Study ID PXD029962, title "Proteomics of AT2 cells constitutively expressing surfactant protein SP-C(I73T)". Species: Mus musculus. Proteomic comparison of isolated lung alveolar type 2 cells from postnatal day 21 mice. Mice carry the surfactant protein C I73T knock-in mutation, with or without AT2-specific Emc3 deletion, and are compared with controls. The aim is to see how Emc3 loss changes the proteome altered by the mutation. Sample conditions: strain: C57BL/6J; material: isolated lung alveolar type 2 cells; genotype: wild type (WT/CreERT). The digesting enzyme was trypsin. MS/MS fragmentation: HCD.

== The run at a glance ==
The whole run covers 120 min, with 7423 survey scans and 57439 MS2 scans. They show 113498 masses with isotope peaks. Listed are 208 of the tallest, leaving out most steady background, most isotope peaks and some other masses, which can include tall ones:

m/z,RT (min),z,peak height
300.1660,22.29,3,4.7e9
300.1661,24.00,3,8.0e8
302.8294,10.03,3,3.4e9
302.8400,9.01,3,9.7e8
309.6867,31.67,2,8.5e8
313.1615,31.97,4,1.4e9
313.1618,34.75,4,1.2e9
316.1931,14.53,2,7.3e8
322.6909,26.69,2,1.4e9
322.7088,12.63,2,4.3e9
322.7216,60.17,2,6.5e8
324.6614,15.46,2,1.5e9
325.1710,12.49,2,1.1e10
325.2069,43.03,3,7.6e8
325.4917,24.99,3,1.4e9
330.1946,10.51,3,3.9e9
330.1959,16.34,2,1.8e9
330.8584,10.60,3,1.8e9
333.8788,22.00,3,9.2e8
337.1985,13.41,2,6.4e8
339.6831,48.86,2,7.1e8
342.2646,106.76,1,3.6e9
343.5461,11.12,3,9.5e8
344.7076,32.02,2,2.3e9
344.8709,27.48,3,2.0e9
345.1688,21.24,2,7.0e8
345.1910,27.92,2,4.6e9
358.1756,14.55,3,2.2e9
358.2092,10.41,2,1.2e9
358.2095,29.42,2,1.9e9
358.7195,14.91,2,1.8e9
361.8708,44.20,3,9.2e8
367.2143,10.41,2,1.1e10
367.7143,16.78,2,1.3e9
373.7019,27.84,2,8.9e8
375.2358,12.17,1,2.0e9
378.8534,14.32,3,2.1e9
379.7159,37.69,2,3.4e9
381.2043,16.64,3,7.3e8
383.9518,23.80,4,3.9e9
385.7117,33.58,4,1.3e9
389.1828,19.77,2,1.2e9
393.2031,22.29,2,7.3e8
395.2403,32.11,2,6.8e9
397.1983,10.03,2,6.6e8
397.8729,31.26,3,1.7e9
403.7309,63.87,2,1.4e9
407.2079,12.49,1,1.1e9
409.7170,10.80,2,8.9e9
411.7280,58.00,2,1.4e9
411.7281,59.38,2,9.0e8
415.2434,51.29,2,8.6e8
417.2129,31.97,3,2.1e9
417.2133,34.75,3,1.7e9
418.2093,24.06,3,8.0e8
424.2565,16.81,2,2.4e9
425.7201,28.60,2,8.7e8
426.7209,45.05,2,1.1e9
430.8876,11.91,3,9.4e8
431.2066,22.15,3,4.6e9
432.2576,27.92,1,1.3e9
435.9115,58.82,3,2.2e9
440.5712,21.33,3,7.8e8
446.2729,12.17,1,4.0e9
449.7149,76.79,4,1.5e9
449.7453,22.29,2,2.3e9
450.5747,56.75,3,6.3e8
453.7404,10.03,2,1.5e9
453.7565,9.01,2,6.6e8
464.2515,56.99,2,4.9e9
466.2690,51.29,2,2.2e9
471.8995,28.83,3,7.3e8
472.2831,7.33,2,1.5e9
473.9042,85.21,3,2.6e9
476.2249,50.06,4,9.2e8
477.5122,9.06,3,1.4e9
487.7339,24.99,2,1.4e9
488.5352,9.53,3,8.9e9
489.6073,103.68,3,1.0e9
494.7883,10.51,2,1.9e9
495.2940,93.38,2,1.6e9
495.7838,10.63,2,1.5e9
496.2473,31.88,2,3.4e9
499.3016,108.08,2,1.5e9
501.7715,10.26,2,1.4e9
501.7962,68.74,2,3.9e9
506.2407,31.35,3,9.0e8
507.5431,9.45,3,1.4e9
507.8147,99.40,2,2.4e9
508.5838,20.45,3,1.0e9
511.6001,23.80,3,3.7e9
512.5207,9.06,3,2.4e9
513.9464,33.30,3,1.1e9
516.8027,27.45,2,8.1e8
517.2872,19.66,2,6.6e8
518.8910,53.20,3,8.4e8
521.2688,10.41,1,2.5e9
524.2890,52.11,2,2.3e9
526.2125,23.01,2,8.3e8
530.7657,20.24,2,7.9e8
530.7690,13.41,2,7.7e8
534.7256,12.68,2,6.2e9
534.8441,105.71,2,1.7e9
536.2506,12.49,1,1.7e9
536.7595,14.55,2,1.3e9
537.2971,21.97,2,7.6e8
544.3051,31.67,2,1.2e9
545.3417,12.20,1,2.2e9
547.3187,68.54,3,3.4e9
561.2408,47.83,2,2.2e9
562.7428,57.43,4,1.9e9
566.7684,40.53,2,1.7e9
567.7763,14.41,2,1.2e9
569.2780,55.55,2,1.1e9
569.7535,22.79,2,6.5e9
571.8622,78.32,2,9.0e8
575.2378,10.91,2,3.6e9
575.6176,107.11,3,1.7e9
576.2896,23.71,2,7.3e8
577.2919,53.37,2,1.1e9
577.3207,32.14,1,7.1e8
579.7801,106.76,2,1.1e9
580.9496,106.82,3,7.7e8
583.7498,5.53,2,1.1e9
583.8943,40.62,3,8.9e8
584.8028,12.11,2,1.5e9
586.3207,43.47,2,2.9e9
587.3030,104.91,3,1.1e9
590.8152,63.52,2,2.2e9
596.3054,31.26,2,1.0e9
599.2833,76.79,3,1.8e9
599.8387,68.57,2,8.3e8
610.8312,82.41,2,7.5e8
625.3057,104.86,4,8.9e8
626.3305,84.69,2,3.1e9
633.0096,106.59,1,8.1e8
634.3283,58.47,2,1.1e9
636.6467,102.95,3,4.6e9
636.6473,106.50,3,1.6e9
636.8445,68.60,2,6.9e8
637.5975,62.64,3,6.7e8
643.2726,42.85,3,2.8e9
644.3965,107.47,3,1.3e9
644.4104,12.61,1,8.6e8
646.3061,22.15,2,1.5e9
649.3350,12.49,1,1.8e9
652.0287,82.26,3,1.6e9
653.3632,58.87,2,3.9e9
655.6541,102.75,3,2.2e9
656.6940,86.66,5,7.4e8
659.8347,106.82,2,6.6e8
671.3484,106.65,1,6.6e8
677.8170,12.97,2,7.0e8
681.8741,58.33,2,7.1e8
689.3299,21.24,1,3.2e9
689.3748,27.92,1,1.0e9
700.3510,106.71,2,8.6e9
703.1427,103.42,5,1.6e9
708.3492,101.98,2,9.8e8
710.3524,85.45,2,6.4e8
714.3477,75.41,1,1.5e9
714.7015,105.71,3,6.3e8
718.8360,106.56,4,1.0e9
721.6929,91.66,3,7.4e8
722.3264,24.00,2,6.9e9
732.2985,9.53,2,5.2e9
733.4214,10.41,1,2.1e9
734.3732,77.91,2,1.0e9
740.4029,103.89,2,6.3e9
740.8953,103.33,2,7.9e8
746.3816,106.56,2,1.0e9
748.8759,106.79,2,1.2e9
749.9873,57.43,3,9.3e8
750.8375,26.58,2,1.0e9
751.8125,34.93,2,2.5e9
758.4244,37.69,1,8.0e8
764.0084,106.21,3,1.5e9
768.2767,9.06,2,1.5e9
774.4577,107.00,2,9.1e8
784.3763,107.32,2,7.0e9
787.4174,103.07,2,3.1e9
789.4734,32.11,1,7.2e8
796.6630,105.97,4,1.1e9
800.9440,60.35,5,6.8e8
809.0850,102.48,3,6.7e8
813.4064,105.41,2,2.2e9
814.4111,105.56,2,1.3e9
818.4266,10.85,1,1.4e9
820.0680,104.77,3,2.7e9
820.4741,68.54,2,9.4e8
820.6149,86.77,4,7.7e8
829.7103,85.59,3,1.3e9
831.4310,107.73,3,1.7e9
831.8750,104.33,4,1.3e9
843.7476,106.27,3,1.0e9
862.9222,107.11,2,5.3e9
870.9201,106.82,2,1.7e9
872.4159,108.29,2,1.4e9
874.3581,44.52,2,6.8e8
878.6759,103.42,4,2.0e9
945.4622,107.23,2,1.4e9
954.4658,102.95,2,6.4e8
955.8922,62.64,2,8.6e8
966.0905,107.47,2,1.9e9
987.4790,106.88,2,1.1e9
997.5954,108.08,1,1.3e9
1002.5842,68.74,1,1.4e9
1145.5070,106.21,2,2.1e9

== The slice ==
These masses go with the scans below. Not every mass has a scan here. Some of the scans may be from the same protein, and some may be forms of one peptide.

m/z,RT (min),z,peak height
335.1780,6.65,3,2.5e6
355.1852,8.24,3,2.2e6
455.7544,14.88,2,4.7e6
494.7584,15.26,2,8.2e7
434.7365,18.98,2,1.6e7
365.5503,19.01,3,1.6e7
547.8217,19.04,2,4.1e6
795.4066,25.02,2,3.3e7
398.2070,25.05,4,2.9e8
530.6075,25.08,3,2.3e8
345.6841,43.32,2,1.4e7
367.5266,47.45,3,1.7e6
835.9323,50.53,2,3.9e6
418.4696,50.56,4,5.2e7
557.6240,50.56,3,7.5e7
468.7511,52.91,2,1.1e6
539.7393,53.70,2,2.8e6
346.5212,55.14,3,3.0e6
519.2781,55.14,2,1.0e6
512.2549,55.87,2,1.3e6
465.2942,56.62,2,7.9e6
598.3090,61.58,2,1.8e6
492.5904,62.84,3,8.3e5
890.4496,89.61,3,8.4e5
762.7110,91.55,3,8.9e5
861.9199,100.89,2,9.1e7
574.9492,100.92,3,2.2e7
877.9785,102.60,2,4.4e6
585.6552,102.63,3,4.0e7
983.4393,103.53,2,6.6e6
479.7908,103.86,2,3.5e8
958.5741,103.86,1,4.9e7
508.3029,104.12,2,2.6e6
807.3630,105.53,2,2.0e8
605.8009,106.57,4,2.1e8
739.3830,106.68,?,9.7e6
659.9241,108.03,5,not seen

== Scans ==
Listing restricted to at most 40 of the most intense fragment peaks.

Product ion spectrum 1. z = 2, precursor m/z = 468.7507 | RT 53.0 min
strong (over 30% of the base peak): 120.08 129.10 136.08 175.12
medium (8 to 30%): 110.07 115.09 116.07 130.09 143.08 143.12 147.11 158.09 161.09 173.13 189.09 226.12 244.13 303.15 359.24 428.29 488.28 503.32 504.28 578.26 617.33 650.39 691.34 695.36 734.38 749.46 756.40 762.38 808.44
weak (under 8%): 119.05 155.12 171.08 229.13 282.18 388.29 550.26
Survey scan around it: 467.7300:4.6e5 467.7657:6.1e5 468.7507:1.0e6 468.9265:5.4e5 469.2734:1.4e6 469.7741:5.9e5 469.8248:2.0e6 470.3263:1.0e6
Top hit: YREELAR (confidence 99%)
From: NADPH--cytochrome P450 reductase (Por, P37040)
Fragment assignments:
- y1, 175.12
- y3, 359.24
- y4, 488.28
- y5, 617.33
- b4, 578.26
- b5, 691.34
- b6, 762.38
- y1-NH3, 158.09
- y2-NH3, 229.13
- y6-NH3, 756.40
- b2-NH3, 303.15
- a4, 550.26
- a6, 734.38
- immonium Y, 136.08

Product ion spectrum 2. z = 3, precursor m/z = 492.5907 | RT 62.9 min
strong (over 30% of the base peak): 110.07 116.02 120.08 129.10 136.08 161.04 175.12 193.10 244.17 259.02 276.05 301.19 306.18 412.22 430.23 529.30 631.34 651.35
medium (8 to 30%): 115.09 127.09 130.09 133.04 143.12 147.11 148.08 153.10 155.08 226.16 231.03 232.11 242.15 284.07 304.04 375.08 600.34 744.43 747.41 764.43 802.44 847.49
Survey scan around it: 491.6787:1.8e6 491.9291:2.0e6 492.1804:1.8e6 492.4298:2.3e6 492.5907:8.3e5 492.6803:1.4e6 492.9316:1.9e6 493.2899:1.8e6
Top hit: C(+57.02)VVLSDPLKDSSR (confidence 60%); else QPKDFGDSLARGGK (confidence 5%)
The fragments do not clearly separate these candidates.
From: Trafficking protein particle complex subunit 10 (Trappc10, Q3TLI0), if the peptide is right
Fragment assignments, taking the likeliest candidate:
- y1, 175.12
- y7, 802.44
- a1, 133.04
- a2, 232.11

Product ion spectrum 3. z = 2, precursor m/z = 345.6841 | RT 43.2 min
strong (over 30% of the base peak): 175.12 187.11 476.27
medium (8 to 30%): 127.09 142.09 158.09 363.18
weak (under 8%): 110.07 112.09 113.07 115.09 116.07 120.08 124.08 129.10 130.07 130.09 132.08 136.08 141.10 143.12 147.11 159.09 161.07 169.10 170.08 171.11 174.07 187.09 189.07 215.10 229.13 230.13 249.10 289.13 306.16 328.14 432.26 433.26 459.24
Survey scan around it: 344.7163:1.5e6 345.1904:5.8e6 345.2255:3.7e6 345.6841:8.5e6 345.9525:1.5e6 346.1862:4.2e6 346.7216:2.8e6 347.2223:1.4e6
Top hit: not identified

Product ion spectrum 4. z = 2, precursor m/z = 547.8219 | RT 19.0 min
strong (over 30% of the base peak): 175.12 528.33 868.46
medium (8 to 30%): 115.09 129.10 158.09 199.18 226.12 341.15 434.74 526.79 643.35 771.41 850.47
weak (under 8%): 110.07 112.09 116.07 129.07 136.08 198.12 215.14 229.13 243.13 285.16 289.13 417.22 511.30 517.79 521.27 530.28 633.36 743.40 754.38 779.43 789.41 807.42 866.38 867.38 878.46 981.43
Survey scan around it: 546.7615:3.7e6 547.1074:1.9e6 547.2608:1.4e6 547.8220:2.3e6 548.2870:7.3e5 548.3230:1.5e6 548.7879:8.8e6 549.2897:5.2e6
Top hit: LLPQDPQKR (confidence 99%)
From: Maleylacetoacetate isomerase (Gstz1, Q9WVL0)
Fragment assignments:
- y1, 175.12
- y4, 528.33
- y5, 643.35
- y6, 771.41
- y7, 868.46
- y7(2+), 434.74
- y1-NH3, 158.09
- y4-NH3, 511.30
- y6-NH3, 754.38
- a2, 199.18
- int(PQ-CO), 198.12
- int(PQ), 226.12
- int(PQD), 341.15
- immonium R-NH3, 112.09

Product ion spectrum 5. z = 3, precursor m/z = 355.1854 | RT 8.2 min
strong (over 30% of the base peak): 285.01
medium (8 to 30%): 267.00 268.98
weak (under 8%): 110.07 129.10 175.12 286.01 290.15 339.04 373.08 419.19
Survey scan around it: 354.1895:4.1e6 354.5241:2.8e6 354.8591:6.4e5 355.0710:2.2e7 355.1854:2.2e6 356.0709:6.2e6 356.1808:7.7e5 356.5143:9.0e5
Top hit: SKLSQTEDR (confidence 90%)
From: Disks large homolog 1 (Dlg1, Q811D0)
Fragment assignments:
- y1, 175.12
- y2, 290.15
- y3, 419.19

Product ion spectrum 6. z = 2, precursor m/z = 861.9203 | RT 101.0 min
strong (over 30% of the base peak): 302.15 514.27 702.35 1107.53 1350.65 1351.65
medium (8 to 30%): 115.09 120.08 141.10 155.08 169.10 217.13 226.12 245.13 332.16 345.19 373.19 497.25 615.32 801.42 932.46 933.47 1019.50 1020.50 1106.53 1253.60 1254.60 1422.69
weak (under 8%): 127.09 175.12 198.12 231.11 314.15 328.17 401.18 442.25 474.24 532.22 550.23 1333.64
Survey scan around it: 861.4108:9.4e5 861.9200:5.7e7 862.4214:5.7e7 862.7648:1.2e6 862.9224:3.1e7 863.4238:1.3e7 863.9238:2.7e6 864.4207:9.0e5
Top hit: FGPAPFSSMVSTPQNR (confidence 98%)
From: Chitinase-like protein 4 (Chil4, Q91Z98)
Fragment assignments:
- y1, 175.12
- y4, 514.27
- y5, 615.32
- y6, 702.35
- y7, 801.42
- y8, 932.46
- y9, 1019.50
- y10, 1106.53
- y11, 1253.60
- y12, 1350.65
- b3, 302.15
- b4, 373.19
- y4-NH3, 497.25
- a4, 345.19
- int(GP-CO), 127.09
- int(PA-CO), 141.10
- int(GP), 155.08
- int(PA), 169.10
- int(PQ-CO), 198.12
- int(PF-CO), 217.13
- int(PQ), 226.12
- int(PF), 245.13
- int(PFS-H2O), 314.15
- int(PFS), 332.16
- int(PFSSM), 550.23
- immonium F, 120.08
- y8 M+1, 933.47
- y9 M+1, 1020.50

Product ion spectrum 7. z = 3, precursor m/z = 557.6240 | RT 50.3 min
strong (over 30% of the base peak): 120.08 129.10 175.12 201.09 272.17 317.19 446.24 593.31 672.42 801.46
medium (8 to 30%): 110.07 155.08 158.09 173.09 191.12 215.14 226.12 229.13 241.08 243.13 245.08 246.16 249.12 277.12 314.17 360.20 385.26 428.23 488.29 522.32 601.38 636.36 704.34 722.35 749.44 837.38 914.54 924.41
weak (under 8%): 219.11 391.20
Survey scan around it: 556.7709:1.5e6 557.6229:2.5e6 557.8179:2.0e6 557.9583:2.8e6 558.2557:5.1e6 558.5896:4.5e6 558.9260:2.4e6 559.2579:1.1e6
Top hit: KAFEEESTLNHIPR (confidence 90%)
From: Chitinase-like protein 4 (Chil4, Q91Z98)
Fragment assignments:
- y1, 175.12
- y2, 272.17
- y3, 385.26
- y4, 522.32
- y5, 636.36
- y6, 749.44
- y1-NH3, 158.09
- immonium H, 110.07
- immonium F, 120.08
Likely also present: DKFQETSDEFEAAR, 3+, precursor 558.26. Ions: y2 246.16, y3 317.19, b3 391.20, y4 446.24, y5 593.31, y6 722.35, y7 837.38, y8 924.41

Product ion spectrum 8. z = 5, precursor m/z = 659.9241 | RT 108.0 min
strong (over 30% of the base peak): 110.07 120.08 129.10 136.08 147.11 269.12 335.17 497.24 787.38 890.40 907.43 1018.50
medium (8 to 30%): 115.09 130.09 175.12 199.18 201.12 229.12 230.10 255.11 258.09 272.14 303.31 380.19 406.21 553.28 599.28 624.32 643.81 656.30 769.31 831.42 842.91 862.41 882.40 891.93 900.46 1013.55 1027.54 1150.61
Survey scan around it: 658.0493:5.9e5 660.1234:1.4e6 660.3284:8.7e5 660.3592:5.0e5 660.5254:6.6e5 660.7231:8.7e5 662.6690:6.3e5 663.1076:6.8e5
Top hit: DRPTEGSFKPGNIDPC(+57.02)LC(+57.02)THLIYAFAGMK (confidence 99%)
From: Chitinase-like protein 4 (Chil4, Q91Z98)
Fragment assignments:
- y1, 147.11
- y3, 335.17
- y4, 406.21
- y5, 553.28
- y6, 624.32
- y7, 787.38
- y8, 900.46
- y9, 1013.55
- y10, 1150.61
- y14(2+), 842.91
- b2, 272.14
- b5, 599.28
- b6, 656.30
- b8, 890.40
- b9, 1018.50
- b12(2+), 643.81
- y1-H2O, 129.10
- y1-NH3, 130.09
- b2-NH3, 255.11
- a8, 862.41
- int(ID-CO), 201.12
- int(ID), 229.12
- int(PC(+57.02)-CO), 230.10
- int(PC(+57.02)), 258.09
- int(PGN), 269.12
- int(PGNID), 497.24
- int(PC(+57.02)LC(+57.02)TH), 769.31
- immonium H, 110.07
- immonium F, 120.08
- immonium Y, 136.08

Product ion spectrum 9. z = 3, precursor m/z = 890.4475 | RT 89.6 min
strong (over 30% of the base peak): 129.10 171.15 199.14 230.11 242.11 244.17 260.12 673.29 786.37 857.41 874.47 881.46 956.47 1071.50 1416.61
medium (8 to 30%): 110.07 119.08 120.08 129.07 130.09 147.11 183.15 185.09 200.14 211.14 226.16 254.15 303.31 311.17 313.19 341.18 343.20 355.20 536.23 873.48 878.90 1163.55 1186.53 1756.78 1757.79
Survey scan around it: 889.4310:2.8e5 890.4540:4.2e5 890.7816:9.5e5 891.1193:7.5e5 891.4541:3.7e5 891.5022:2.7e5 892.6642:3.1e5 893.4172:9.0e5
Top hit: VVTQLTGTLPSGVTEDDVALHC(+57.02)NSR (confidence 90%)
From: BCAS3 microtubule associated cell migration factor (Bcas3, Q8CCN5)
Fragment assignments:
- y4, 536.23
- y5, 673.29
- y6, 786.37
- y7, 857.41
- y8, 956.47
- y9, 1071.50
- y10, 1186.53
- y12, 1416.61
- y16, 1756.78
- y16(2+), 878.90
- b2, 199.14
- a2, 171.15
- int(PSG), 242.11
- int(TGT), 260.12
- int(PSGV), 341.18
- int(TQL), 343.20
- int(LPSG), 355.20
- immonium H, 110.07
- y16 M+1, 1757.79

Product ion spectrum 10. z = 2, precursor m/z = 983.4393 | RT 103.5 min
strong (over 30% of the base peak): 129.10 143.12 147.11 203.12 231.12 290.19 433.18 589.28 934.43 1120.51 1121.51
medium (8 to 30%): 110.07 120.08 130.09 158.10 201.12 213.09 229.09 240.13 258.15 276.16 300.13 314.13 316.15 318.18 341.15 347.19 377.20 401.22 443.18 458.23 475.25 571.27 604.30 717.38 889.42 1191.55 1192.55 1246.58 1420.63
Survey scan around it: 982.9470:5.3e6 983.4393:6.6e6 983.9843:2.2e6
Top hit: MVSDIN(+0.98)NAWGC(+57.02)LEQAEK (confidence 50%); else MVSDINN(+0.98)AWGC(+57.02)LEQAEK (confidence 45%)
The site of the modification is ambiguous.
From: Alpha-actinin-1 (Actn1, Q7TPR4)
Fragment assignments, taking the likeliest candidate:
- y1, 147.11
- y2, 276.16
- y3, 347.19
- y4, 475.25
- y5, 604.30
- y6, 717.38
- y8, 934.43
- y9, 1120.51
- y10, 1191.55
- b2, 231.12
- b4, 433.18
- y1-H2O, 129.10
- y1-NH3, 130.09
- y2-H2O, 258.15
- y4-NH3, 458.23
- a2, 203.12
- int(SDI), 316.15
- y9 M+1, 1121.51
- y10 M+1, 1192.55

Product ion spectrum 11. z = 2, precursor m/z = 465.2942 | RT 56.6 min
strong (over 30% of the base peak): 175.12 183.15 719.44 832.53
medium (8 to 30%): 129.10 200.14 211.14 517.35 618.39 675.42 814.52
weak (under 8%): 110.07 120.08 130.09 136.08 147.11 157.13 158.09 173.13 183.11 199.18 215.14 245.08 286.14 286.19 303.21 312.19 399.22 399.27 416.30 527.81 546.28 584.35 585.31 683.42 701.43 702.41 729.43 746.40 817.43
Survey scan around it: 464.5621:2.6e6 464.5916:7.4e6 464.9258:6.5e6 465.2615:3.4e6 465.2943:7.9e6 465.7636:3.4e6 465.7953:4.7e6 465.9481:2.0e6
Top hit: PLTTTLKR (confidence 99%)
From: Chitinase-like protein 4 (Chil4, Q91Z98) (or a close relative)
Fragment assignments:
- y1, 175.12
- y2, 303.21
- y3, 416.30
- y4, 517.35
- y5, 618.39
- y6, 719.44
- y7, 832.53
- b2, 211.14
- b3, 312.19
- y1-NH3, 158.09
- y2-NH3, 286.19
- y3-NH3, 399.27
- y6-H2O, 701.43
- y6-NH3, 702.41
- y7-H2O, 814.52
- a2, 183.15
- int(LT), 215.14

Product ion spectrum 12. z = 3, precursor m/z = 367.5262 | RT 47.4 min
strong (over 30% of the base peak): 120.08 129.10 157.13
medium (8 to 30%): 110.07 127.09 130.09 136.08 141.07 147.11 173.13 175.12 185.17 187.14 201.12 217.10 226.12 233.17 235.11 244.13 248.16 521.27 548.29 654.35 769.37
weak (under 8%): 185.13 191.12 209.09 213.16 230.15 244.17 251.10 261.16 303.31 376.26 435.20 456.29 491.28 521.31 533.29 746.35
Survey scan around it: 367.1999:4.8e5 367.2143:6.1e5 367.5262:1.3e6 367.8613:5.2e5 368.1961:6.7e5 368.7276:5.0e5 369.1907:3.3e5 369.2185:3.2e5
Top hit: ALFDYDKTK (confidence 99%)
From: Disks large homolog 1 (Dlg1, Q811D0) (or a close relative)
Fragment assignments:
- y1, 147.11
- y2, 248.16
- y3, 376.26
- y4, 491.28
- y5, 654.35
- y6, 769.37
- b2, 185.13
- y1-H2O, 129.10
- y1-NH3, 130.09
- y2-H2O, 230.15
- a2, 157.13
- int(DK), 244.13
- immonium F, 120.08
- immonium Y, 136.08

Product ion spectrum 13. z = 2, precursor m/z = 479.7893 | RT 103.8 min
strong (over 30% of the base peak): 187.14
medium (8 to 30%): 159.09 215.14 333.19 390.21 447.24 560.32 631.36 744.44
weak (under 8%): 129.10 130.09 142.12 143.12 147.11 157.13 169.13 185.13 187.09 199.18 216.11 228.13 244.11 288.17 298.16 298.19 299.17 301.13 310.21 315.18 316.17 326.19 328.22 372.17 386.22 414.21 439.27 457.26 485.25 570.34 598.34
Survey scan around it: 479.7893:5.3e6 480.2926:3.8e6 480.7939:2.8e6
Top hit: TLLAIGGWK (confidence 99%)
From: Chitinase-like protein 4 (Chil4, Q91Z98) (or a close relative)
Fragment assignments:
- y1, 147.11
- y2, 333.19
- y3, 390.21
- y4, 447.24
- y5, 560.32
- y6, 631.36
- y7, 744.44
- b2, 215.14
- b3, 328.22
- y1-H2O, 129.10
- y1-NH3, 130.09
- y2-H2O, 315.18
- y2-NH3, 316.17
- b3-H2O, 310.21
- a2, 187.14
- int(LA-CO), 157.13
- int(LA), 185.13
- int(GW-CO), 216.11
- int(IGG), 228.13
- int(GW), 244.11
- int(AIGG), 299.17
- int(GGW), 301.13
- int(IGGW), 414.21
- immonium W, 159.09

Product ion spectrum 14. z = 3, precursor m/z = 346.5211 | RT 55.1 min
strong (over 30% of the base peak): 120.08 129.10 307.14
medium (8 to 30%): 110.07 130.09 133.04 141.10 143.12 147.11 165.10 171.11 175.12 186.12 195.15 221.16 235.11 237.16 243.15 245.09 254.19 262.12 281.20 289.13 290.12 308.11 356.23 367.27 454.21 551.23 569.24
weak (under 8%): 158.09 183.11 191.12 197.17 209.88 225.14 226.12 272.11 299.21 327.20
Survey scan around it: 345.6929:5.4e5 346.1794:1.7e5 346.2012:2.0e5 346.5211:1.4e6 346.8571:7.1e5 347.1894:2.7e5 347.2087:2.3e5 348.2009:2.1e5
Top hit: GKIGLDFC(+57.02)K (confidence 99%)
From: ATP-dependent RNA helicase DDX3X (Ddx3x, Q62167) (or a close relative)
Fragment assignments:
- y1, 147.11
- y2, 307.14
- y3, 454.21
- y4, 569.24
- b2, 186.12
- b3, 299.21
- b4, 356.23
- y1-H2O, 129.10
- y1-NH3, 130.09
- y2-H2O, 289.13
- y2-NH3, 290.12
- y4-H2O, 551.23
- b3-H2O, 281.20
- b3-H2O(2+), 141.10
- int(IG-CO), 143.12
- int(IG), 171.11
- int(FC(+57.02)), 308.11
- immonium F, 120.08
- immonium C(cam), 133.04

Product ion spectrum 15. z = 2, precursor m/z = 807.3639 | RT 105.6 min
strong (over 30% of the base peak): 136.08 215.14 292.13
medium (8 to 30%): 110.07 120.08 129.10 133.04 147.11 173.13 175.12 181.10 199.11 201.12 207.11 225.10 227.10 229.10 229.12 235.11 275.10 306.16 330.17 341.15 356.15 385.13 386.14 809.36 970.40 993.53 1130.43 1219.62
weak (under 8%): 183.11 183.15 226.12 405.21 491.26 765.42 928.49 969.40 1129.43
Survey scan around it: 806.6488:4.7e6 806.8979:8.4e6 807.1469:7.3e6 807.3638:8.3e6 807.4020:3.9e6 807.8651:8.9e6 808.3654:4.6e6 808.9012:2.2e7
Top hit: YQLMC(+57.02)YYTSWAK (confidence 70%)
From: Chitinase-like protein 4 (Chil4, Q91Z98) (or a close relative), if the peptide is right
Fragment assignments:
- y1, 147.11
- y4, 491.26
- b2, 292.13
- b3, 405.21
- y1-H2O, 129.10
- y2-NH3, 201.12
- b2-NH3, 275.10
- immonium C(cam), 133.04
- immonium Y, 136.08

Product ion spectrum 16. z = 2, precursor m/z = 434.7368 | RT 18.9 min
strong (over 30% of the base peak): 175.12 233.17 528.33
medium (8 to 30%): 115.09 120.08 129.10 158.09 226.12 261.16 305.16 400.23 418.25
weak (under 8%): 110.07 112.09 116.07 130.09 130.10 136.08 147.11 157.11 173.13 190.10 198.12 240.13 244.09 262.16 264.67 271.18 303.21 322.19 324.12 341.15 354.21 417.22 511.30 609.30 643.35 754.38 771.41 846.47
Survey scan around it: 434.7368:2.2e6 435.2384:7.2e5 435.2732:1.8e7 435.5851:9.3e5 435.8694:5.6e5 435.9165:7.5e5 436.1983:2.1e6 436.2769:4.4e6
Relative to scan 4, the neutral mass is about 226.17 Da lighter. Recurring here: that scan's y1, y4, y5 and y6.
Top hit: PQDPQKR (confidence 95%)
From: Maleylacetoacetate isomerase (Gstz1, Q9WVL0)
Fragment assignments:
- y1, 175.12
- y2, 303.21
- y4, 528.33
- y4(2+), 264.67
- y5, 643.35
- y6, 771.41
- b2, 226.12
- b3, 341.15
- y1-H2O, 157.11
- y1-NH3, 158.09
- y4-NH3, 511.30
- y6-NH3, 754.38
- b3-NH3, 324.12
- a2, 198.12
- int(QD), 244.09
- int(PQK), 354.21
- immonium R-NH3, 112.09

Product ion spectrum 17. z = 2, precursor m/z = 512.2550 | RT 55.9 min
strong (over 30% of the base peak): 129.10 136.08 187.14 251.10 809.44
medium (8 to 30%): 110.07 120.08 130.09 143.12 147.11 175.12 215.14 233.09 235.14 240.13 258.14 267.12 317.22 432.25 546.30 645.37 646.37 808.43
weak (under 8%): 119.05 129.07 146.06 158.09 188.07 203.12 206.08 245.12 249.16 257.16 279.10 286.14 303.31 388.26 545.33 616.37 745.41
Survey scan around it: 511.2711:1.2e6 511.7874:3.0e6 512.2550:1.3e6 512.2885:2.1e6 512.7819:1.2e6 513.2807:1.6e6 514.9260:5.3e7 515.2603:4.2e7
Top hit: DYEALN(+0.98)GLK (confidence 99%)
From: Chitinase-like protein 4 (Chil4, Q91Z98) (or a close relative)
Fragment assignments:
- y1, 147.11
- y3, 317.22
- y4, 432.25
- y5, 545.33
- y6, 616.37
- y7, 745.41
- b2, 279.10
- y1-H2O, 129.10
- y1-NH3, 130.09
- a2, 251.10
- int(LN(+0.98)G), 286.14
- immonium Y, 136.08

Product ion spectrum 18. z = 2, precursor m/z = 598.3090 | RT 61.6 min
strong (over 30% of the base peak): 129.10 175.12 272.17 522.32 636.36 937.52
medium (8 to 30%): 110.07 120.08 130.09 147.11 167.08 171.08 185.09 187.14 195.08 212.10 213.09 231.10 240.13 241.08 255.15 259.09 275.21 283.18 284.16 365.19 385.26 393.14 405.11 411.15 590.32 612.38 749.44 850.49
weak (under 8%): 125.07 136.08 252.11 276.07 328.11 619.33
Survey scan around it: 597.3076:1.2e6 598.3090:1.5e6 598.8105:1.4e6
Against scan 7, the neutral mass is about 475.25 Da lighter. Shared peaks include scan 7's y1, y2, y3, y4, y5 and y6.
Top hit: EESTLNHIPR (confidence 99%)
From: Chitinase-like protein 4 (Chil4, Q91Z98)
Fragment assignments:
- y1, 175.12
- y2, 272.17
- y3, 385.26
- y4, 522.32
- y5, 636.36
- y6, 749.44
- y7, 850.49
- y8, 937.52
- b2, 259.09
- y2-NH3, 255.15
- y5-NH3, 619.33
- b2-H2O, 241.08
- b3-H2O, 328.11
- a2, 231.10
- int(NH), 252.11
- int(LNH), 365.19
- immonium H, 110.07

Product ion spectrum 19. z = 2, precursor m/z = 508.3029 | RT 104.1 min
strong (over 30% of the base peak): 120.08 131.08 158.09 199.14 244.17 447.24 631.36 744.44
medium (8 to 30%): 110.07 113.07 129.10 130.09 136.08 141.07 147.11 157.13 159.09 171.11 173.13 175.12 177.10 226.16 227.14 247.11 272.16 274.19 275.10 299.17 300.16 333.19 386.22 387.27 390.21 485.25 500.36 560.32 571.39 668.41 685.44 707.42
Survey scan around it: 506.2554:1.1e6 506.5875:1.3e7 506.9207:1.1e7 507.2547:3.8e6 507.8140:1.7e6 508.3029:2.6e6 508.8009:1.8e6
Relative to scan 13, this peptide measures about 57.03 Da heavier. Recurring here: that scan's y1, y2, y3, y4, y5, y6 and y7. Shifted by that mass: scan 13's b2 to 272.16.
Top hit: (+57.02)-TLLAIGGWK (confidence 65%)
From: Chitinase-like protein 4 (Chil4, Q91Z98) (or a close relative), if the peptide is right
Fragment assignments:
- y1, 147.11
- y2, 333.19
- y3, 390.21
- y4, 447.24
- y5, 560.32
- y6, 631.36
- y7, 744.44
- b2, 272.16
- y1-H2O, 129.10
- y1-NH3, 130.09
- a1, 131.08
- a2, 244.17
- int(IG), 171.11
- int(AIGG), 299.17
- immonium W, 159.09

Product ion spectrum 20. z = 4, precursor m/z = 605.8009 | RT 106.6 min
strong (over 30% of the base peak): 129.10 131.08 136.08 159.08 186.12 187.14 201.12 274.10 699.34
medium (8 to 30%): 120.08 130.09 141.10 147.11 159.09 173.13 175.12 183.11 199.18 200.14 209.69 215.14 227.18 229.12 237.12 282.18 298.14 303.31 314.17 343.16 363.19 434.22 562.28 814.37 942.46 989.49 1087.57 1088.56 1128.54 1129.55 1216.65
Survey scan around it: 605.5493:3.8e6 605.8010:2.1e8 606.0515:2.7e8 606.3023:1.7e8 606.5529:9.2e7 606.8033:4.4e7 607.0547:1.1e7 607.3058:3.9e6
Top hit: SADLNVDSIITYWKDHGAASEK (confidence 90%)
From: Chitinase-like protein 4 (Chil4, Q91Z98)
Fragment assignments:
- y1, 147.11
- y3, 363.19
- y4, 434.22
- y6, 562.28
- y7, 699.34
- y8, 814.37
- y9, 942.46
- y10, 1128.54
- b2, 159.08
- b3, 274.10
- y1-H2O, 129.10
- y1-NH3, 130.09
- a2, 131.08
- int(DLN), 343.16
- immonium Y, 136.08
- immonium W, 159.09

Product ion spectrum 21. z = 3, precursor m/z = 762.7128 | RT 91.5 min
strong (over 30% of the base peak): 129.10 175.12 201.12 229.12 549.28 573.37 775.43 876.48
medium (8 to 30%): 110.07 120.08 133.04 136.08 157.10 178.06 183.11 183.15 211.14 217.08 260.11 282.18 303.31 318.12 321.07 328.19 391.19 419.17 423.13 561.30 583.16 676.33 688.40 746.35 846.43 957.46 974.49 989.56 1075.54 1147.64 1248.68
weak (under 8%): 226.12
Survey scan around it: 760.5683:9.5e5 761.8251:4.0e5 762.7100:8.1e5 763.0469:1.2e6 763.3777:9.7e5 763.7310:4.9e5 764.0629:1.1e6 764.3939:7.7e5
Top hit: VEVC(+57.02)C(+57.02)FDKTGTLTSDSLVVR (confidence 99%)
From: Endoplasmic reticulum transmembrane helix translocase (Atp13a1, Q9EPE9)
Fragment assignments:
- y1, 175.12
- y5, 573.37
- y6, 688.40
- y7, 775.43
- y8, 876.48
- y9, 989.56
- y11, 1147.64
- y12, 1248.68
- b2, 229.12
- b3, 328.19
- a2, 201.12
- int(VC(+57.02)), 260.11
- int(C(+57.02)C(+57.02)), 321.07
- int(C(+57.02)FD), 423.13
- int(C(+57.02)C(+57.02)FD), 583.16
- immonium F, 120.08
- immonium C(cam), 133.04

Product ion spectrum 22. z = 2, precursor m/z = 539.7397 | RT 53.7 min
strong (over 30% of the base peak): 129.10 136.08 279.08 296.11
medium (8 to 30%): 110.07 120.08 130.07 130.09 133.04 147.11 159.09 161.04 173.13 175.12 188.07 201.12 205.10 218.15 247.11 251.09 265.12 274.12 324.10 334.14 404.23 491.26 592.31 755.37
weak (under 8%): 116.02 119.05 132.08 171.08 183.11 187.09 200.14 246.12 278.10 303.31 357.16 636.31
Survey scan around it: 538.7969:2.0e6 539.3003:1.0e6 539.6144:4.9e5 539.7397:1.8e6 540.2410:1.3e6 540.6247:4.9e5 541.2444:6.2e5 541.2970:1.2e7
Top hit: C(+57.02)YYTSWAK (confidence 99%)
From: Chitinase-like protein 4 (Chil4, Q91Z98) (or a close relative)
Fragment assignments:
- y1, 147.11
- y2, 218.15
- y3, 404.23
- y4, 491.26
- y5, 592.31
- y6, 755.37
- b2, 324.10
- y1-H2O, 129.10
- y1-NH3, 130.09
- y2-H2O, 200.14
- y2-NH3, 201.12
- a1, 133.04
- a2, 296.11
- int(SW-CO), 246.12
- int(YT-H2O), 247.11
- int(YT), 265.12
- int(SW), 274.12
- immonium Y, 136.08
- immonium W, 159.09

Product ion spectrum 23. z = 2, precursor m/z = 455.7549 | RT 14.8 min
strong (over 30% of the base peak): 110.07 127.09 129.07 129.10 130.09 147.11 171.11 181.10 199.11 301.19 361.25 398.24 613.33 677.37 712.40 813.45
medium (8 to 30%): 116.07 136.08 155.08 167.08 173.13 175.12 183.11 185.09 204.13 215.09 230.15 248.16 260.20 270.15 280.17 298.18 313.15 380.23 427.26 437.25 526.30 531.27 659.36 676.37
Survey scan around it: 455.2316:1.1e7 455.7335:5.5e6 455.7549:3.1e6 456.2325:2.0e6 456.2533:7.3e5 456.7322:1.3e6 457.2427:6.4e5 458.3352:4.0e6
Top hit: PTVSAGPPGK (confidence 99%)
From: Chitinase-like protein 4 (Chil4, Q91Z98)
Fragment assignments:
- y1, 147.11
- y2, 204.13
- y3, 301.19
- y4, 398.24
- y6, 526.30
- y7, 613.33
- y8, 712.40
- y9, 813.45
- b2, 199.11
- b3, 298.18
- y1-H2O, 129.10
- y1-NH3, 130.09
- y4-H2O, 380.23
- b2-H2O, 181.10
- b3-H2O, 280.17
- a2, 171.11
- int(GP-CO), 127.09
- int(AG), 129.07
- int(GP), 155.08
- int(SAGP), 313.15

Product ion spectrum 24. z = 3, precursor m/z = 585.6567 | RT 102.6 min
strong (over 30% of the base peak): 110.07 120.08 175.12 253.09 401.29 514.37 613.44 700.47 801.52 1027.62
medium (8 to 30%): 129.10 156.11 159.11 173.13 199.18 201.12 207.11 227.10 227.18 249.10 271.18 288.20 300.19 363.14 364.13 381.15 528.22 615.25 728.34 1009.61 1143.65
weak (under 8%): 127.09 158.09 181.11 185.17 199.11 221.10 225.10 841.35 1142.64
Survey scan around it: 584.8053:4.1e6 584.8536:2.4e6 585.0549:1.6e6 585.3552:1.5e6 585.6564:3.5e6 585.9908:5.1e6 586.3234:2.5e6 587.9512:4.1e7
Top hit: LSFQHDPETSVLILR (confidence 99%)
From: Neutral alpha-glucosidase AB (Ganab, Q8BHN3)
Fragment assignments:
- y1, 175.12
- y2, 288.20
- y3, 401.29
- y4, 514.37
- y5, 613.44
- y6, 700.47
- y7, 801.52
- y9, 1027.62
- y10, 1142.64
- b2, 201.12
- b6, 728.34
- y1-NH3, 158.09
- y2-NH3, 271.18
- y9-H2O, 1009.61
- a2, 173.13
- int(PE-CO), 199.11
- int(LI-CO), 199.18
- int(HD-CO), 225.10
- int(PE), 227.10
- int(LI), 227.18
- int(HD), 253.09
- int(SVL), 300.19
- int(QHD), 381.15
- int(FQHD), 528.22
- immonium H, 110.07
- immonium F, 120.08
- y10 M+1, 1143.65

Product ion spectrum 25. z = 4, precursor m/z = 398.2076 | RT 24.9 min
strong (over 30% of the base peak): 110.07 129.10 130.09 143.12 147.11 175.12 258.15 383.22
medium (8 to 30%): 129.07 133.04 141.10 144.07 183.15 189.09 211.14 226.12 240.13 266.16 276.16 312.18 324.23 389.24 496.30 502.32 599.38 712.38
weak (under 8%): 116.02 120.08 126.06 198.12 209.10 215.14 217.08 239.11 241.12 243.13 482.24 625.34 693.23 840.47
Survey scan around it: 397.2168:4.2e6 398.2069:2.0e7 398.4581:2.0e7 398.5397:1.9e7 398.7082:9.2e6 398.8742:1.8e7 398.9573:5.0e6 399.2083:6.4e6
Top hit: QPDLSNIAVQPDHR (confidence 90%)
From: Alpha-1,3-mannosyl-glycoprotein 2-beta-N-acetylglucosaminyltransferase (Mgat1, P27808)
Fragment assignments:
- y1, 175.12
- y2, 312.18
- y11(2+), 625.34
- b2, 226.12
- a2, 198.12
- immonium H, 110.07
Likely also present: DTHKSEIAHR, 3+, precursor 398.54. Ions: b2 217.08, y3 383.22, b4 482.24, y4 496.30, y6 712.38, y7 840.47

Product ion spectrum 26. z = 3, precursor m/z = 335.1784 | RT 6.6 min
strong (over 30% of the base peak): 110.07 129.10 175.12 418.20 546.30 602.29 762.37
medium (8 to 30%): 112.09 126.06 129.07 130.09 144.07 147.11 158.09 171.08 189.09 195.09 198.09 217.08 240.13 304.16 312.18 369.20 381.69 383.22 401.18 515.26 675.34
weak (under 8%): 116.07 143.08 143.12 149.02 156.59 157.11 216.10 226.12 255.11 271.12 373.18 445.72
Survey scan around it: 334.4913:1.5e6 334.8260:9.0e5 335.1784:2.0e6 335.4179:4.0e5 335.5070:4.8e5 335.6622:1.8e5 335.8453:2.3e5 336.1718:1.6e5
Top hit: LGASEKNER (confidence 99%)
From: DnaJ homolog subfamily C member 1 (Dnajc1, Q61712)
Fragment assignments:
- y1, 175.12
- y2, 304.16
- y3, 418.20
- y4, 546.30
- y5, 675.34
- y6, 762.37
- y6(2+), 381.69
- y8(2+), 445.72
- y1-H2O, 157.11
- y1-NH3, 158.09
- y3-NH3, 401.18
- a2, 143.12
- int(GA), 129.07
- int(SE-CO), 189.09
- int(GAS-H2O), 198.09
- int(GAS), 216.10
- int(SE), 217.08
- immonium R-NH3, 112.09

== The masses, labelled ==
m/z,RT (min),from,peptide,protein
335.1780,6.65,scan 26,LGASEKNER,Dnajc1
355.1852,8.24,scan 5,SKLSQTEDR,Dlg1
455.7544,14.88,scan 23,PTVSAGPPGK,Chil4
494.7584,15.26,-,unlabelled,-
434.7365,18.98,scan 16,PQDPQKR,Gstz1
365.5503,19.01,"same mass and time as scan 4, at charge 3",LLPQDPQKR,Gstz1
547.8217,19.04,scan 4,LLPQDPQKR,Gstz1
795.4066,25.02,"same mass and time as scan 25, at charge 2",QPDLSNIAVQPDHR,Mgat1
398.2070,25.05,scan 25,QPDLSNIAVQPDHR,Mgat1
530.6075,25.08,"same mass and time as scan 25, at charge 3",QPDLSNIAVQPDHR,Mgat1
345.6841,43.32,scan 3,unlabelled,-
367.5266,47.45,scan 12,ALFDYDKTK,Dlg1 (or a close relative)
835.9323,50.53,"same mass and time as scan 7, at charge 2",KAFEEESTLNHIPR,Chil4
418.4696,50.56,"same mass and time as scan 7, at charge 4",KAFEEESTLNHIPR,Chil4
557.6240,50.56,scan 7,KAFEEESTLNHIPR,Chil4
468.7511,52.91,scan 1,YREELAR,Por
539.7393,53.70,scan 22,C(+57.02)YYTSWAK,Chil4 (or a close relative)
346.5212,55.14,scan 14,GKIGLDFC(+57.02)K,Ddx3x (or a close relative)
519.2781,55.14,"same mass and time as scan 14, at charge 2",GKIGLDFC(+57.02)K,Ddx3x (or a close relative)
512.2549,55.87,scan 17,DYEALN(+0.98)GLK,Chil4 (or a close relative)
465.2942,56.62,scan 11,PLTTTLKR,Chil4 (or a close relative)
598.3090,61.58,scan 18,EESTLNHIPR,Chil4
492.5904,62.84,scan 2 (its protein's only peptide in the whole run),C(+57.02)VVLSDPLKDSSR (uncertain),"Trappc10, if the peptide is right (rests on one peptide)"
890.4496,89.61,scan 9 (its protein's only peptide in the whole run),VVTQLTGTLPSGVTEDDVALHC(+57.02)NSR,Bcas3 (rests on one peptide)
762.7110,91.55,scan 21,VEVC(+57.02)C(+57.02)FDKTGTLTSDSLVVR,Atp13a1
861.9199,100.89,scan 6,FGPAPFSSMVSTPQNR,Chil4
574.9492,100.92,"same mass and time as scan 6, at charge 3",FGPAPFSSMVSTPQNR,Chil4
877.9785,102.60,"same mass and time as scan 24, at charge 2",LSFQHDPETSVLILR,Ganab
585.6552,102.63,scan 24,LSFQHDPETSVLILR,Ganab
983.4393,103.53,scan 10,MVSDIN(+0.98)NAWGC(+57.02)LEQAEK (site uncertain),Actn1
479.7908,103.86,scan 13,TLLAIGGWK,Chil4 (or a close relative)
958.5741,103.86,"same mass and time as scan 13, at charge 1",TLLAIGGWK,Chil4 (or a close relative)
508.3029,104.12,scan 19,(+57.02)-TLLAIGGWK (uncertain),"Chil4 (or a close relative), if the peptide is right"
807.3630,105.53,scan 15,YQLMC(+57.02)YYTSWAK (uncertain),"Chil4 (or a close relative), if the peptide is right"
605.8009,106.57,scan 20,SADLNVDSIITYWKDHGAASEK,Chil4
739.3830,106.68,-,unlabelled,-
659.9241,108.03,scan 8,DRPTEGSFKPGNIDPC(+57.02)LC(+57.02)THLIYAFAGMK,Chil4

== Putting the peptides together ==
- Scans 4 and 16: 2 peptides of Maleylacetoacetate isomerase (Gstz1, Q9WVL0). These scans cover residues 88-96 of its 216 residues.
- Scans 5 and 12: 2 peptides of Disks large homolog 1 (Dlg1, Q811D0). These scans cover residues 20-28 and 588-596 of its 905 residues. 1 of the peptides could also come from a close relative.
- Scans 6, 7, 8, 11, 13, 17, 18, 20, 22 and 23: 10 peptides of Chitinase-like protein 4 (Chil4, Q91Z98). These scans cover residues 26-62, 76-84, 92-116, 164-177, 238-259, 284-293 and 378-385 of its 402 residues. 4 of the peptides could also come from a close relative. Scans 15 and 19 may belong here too.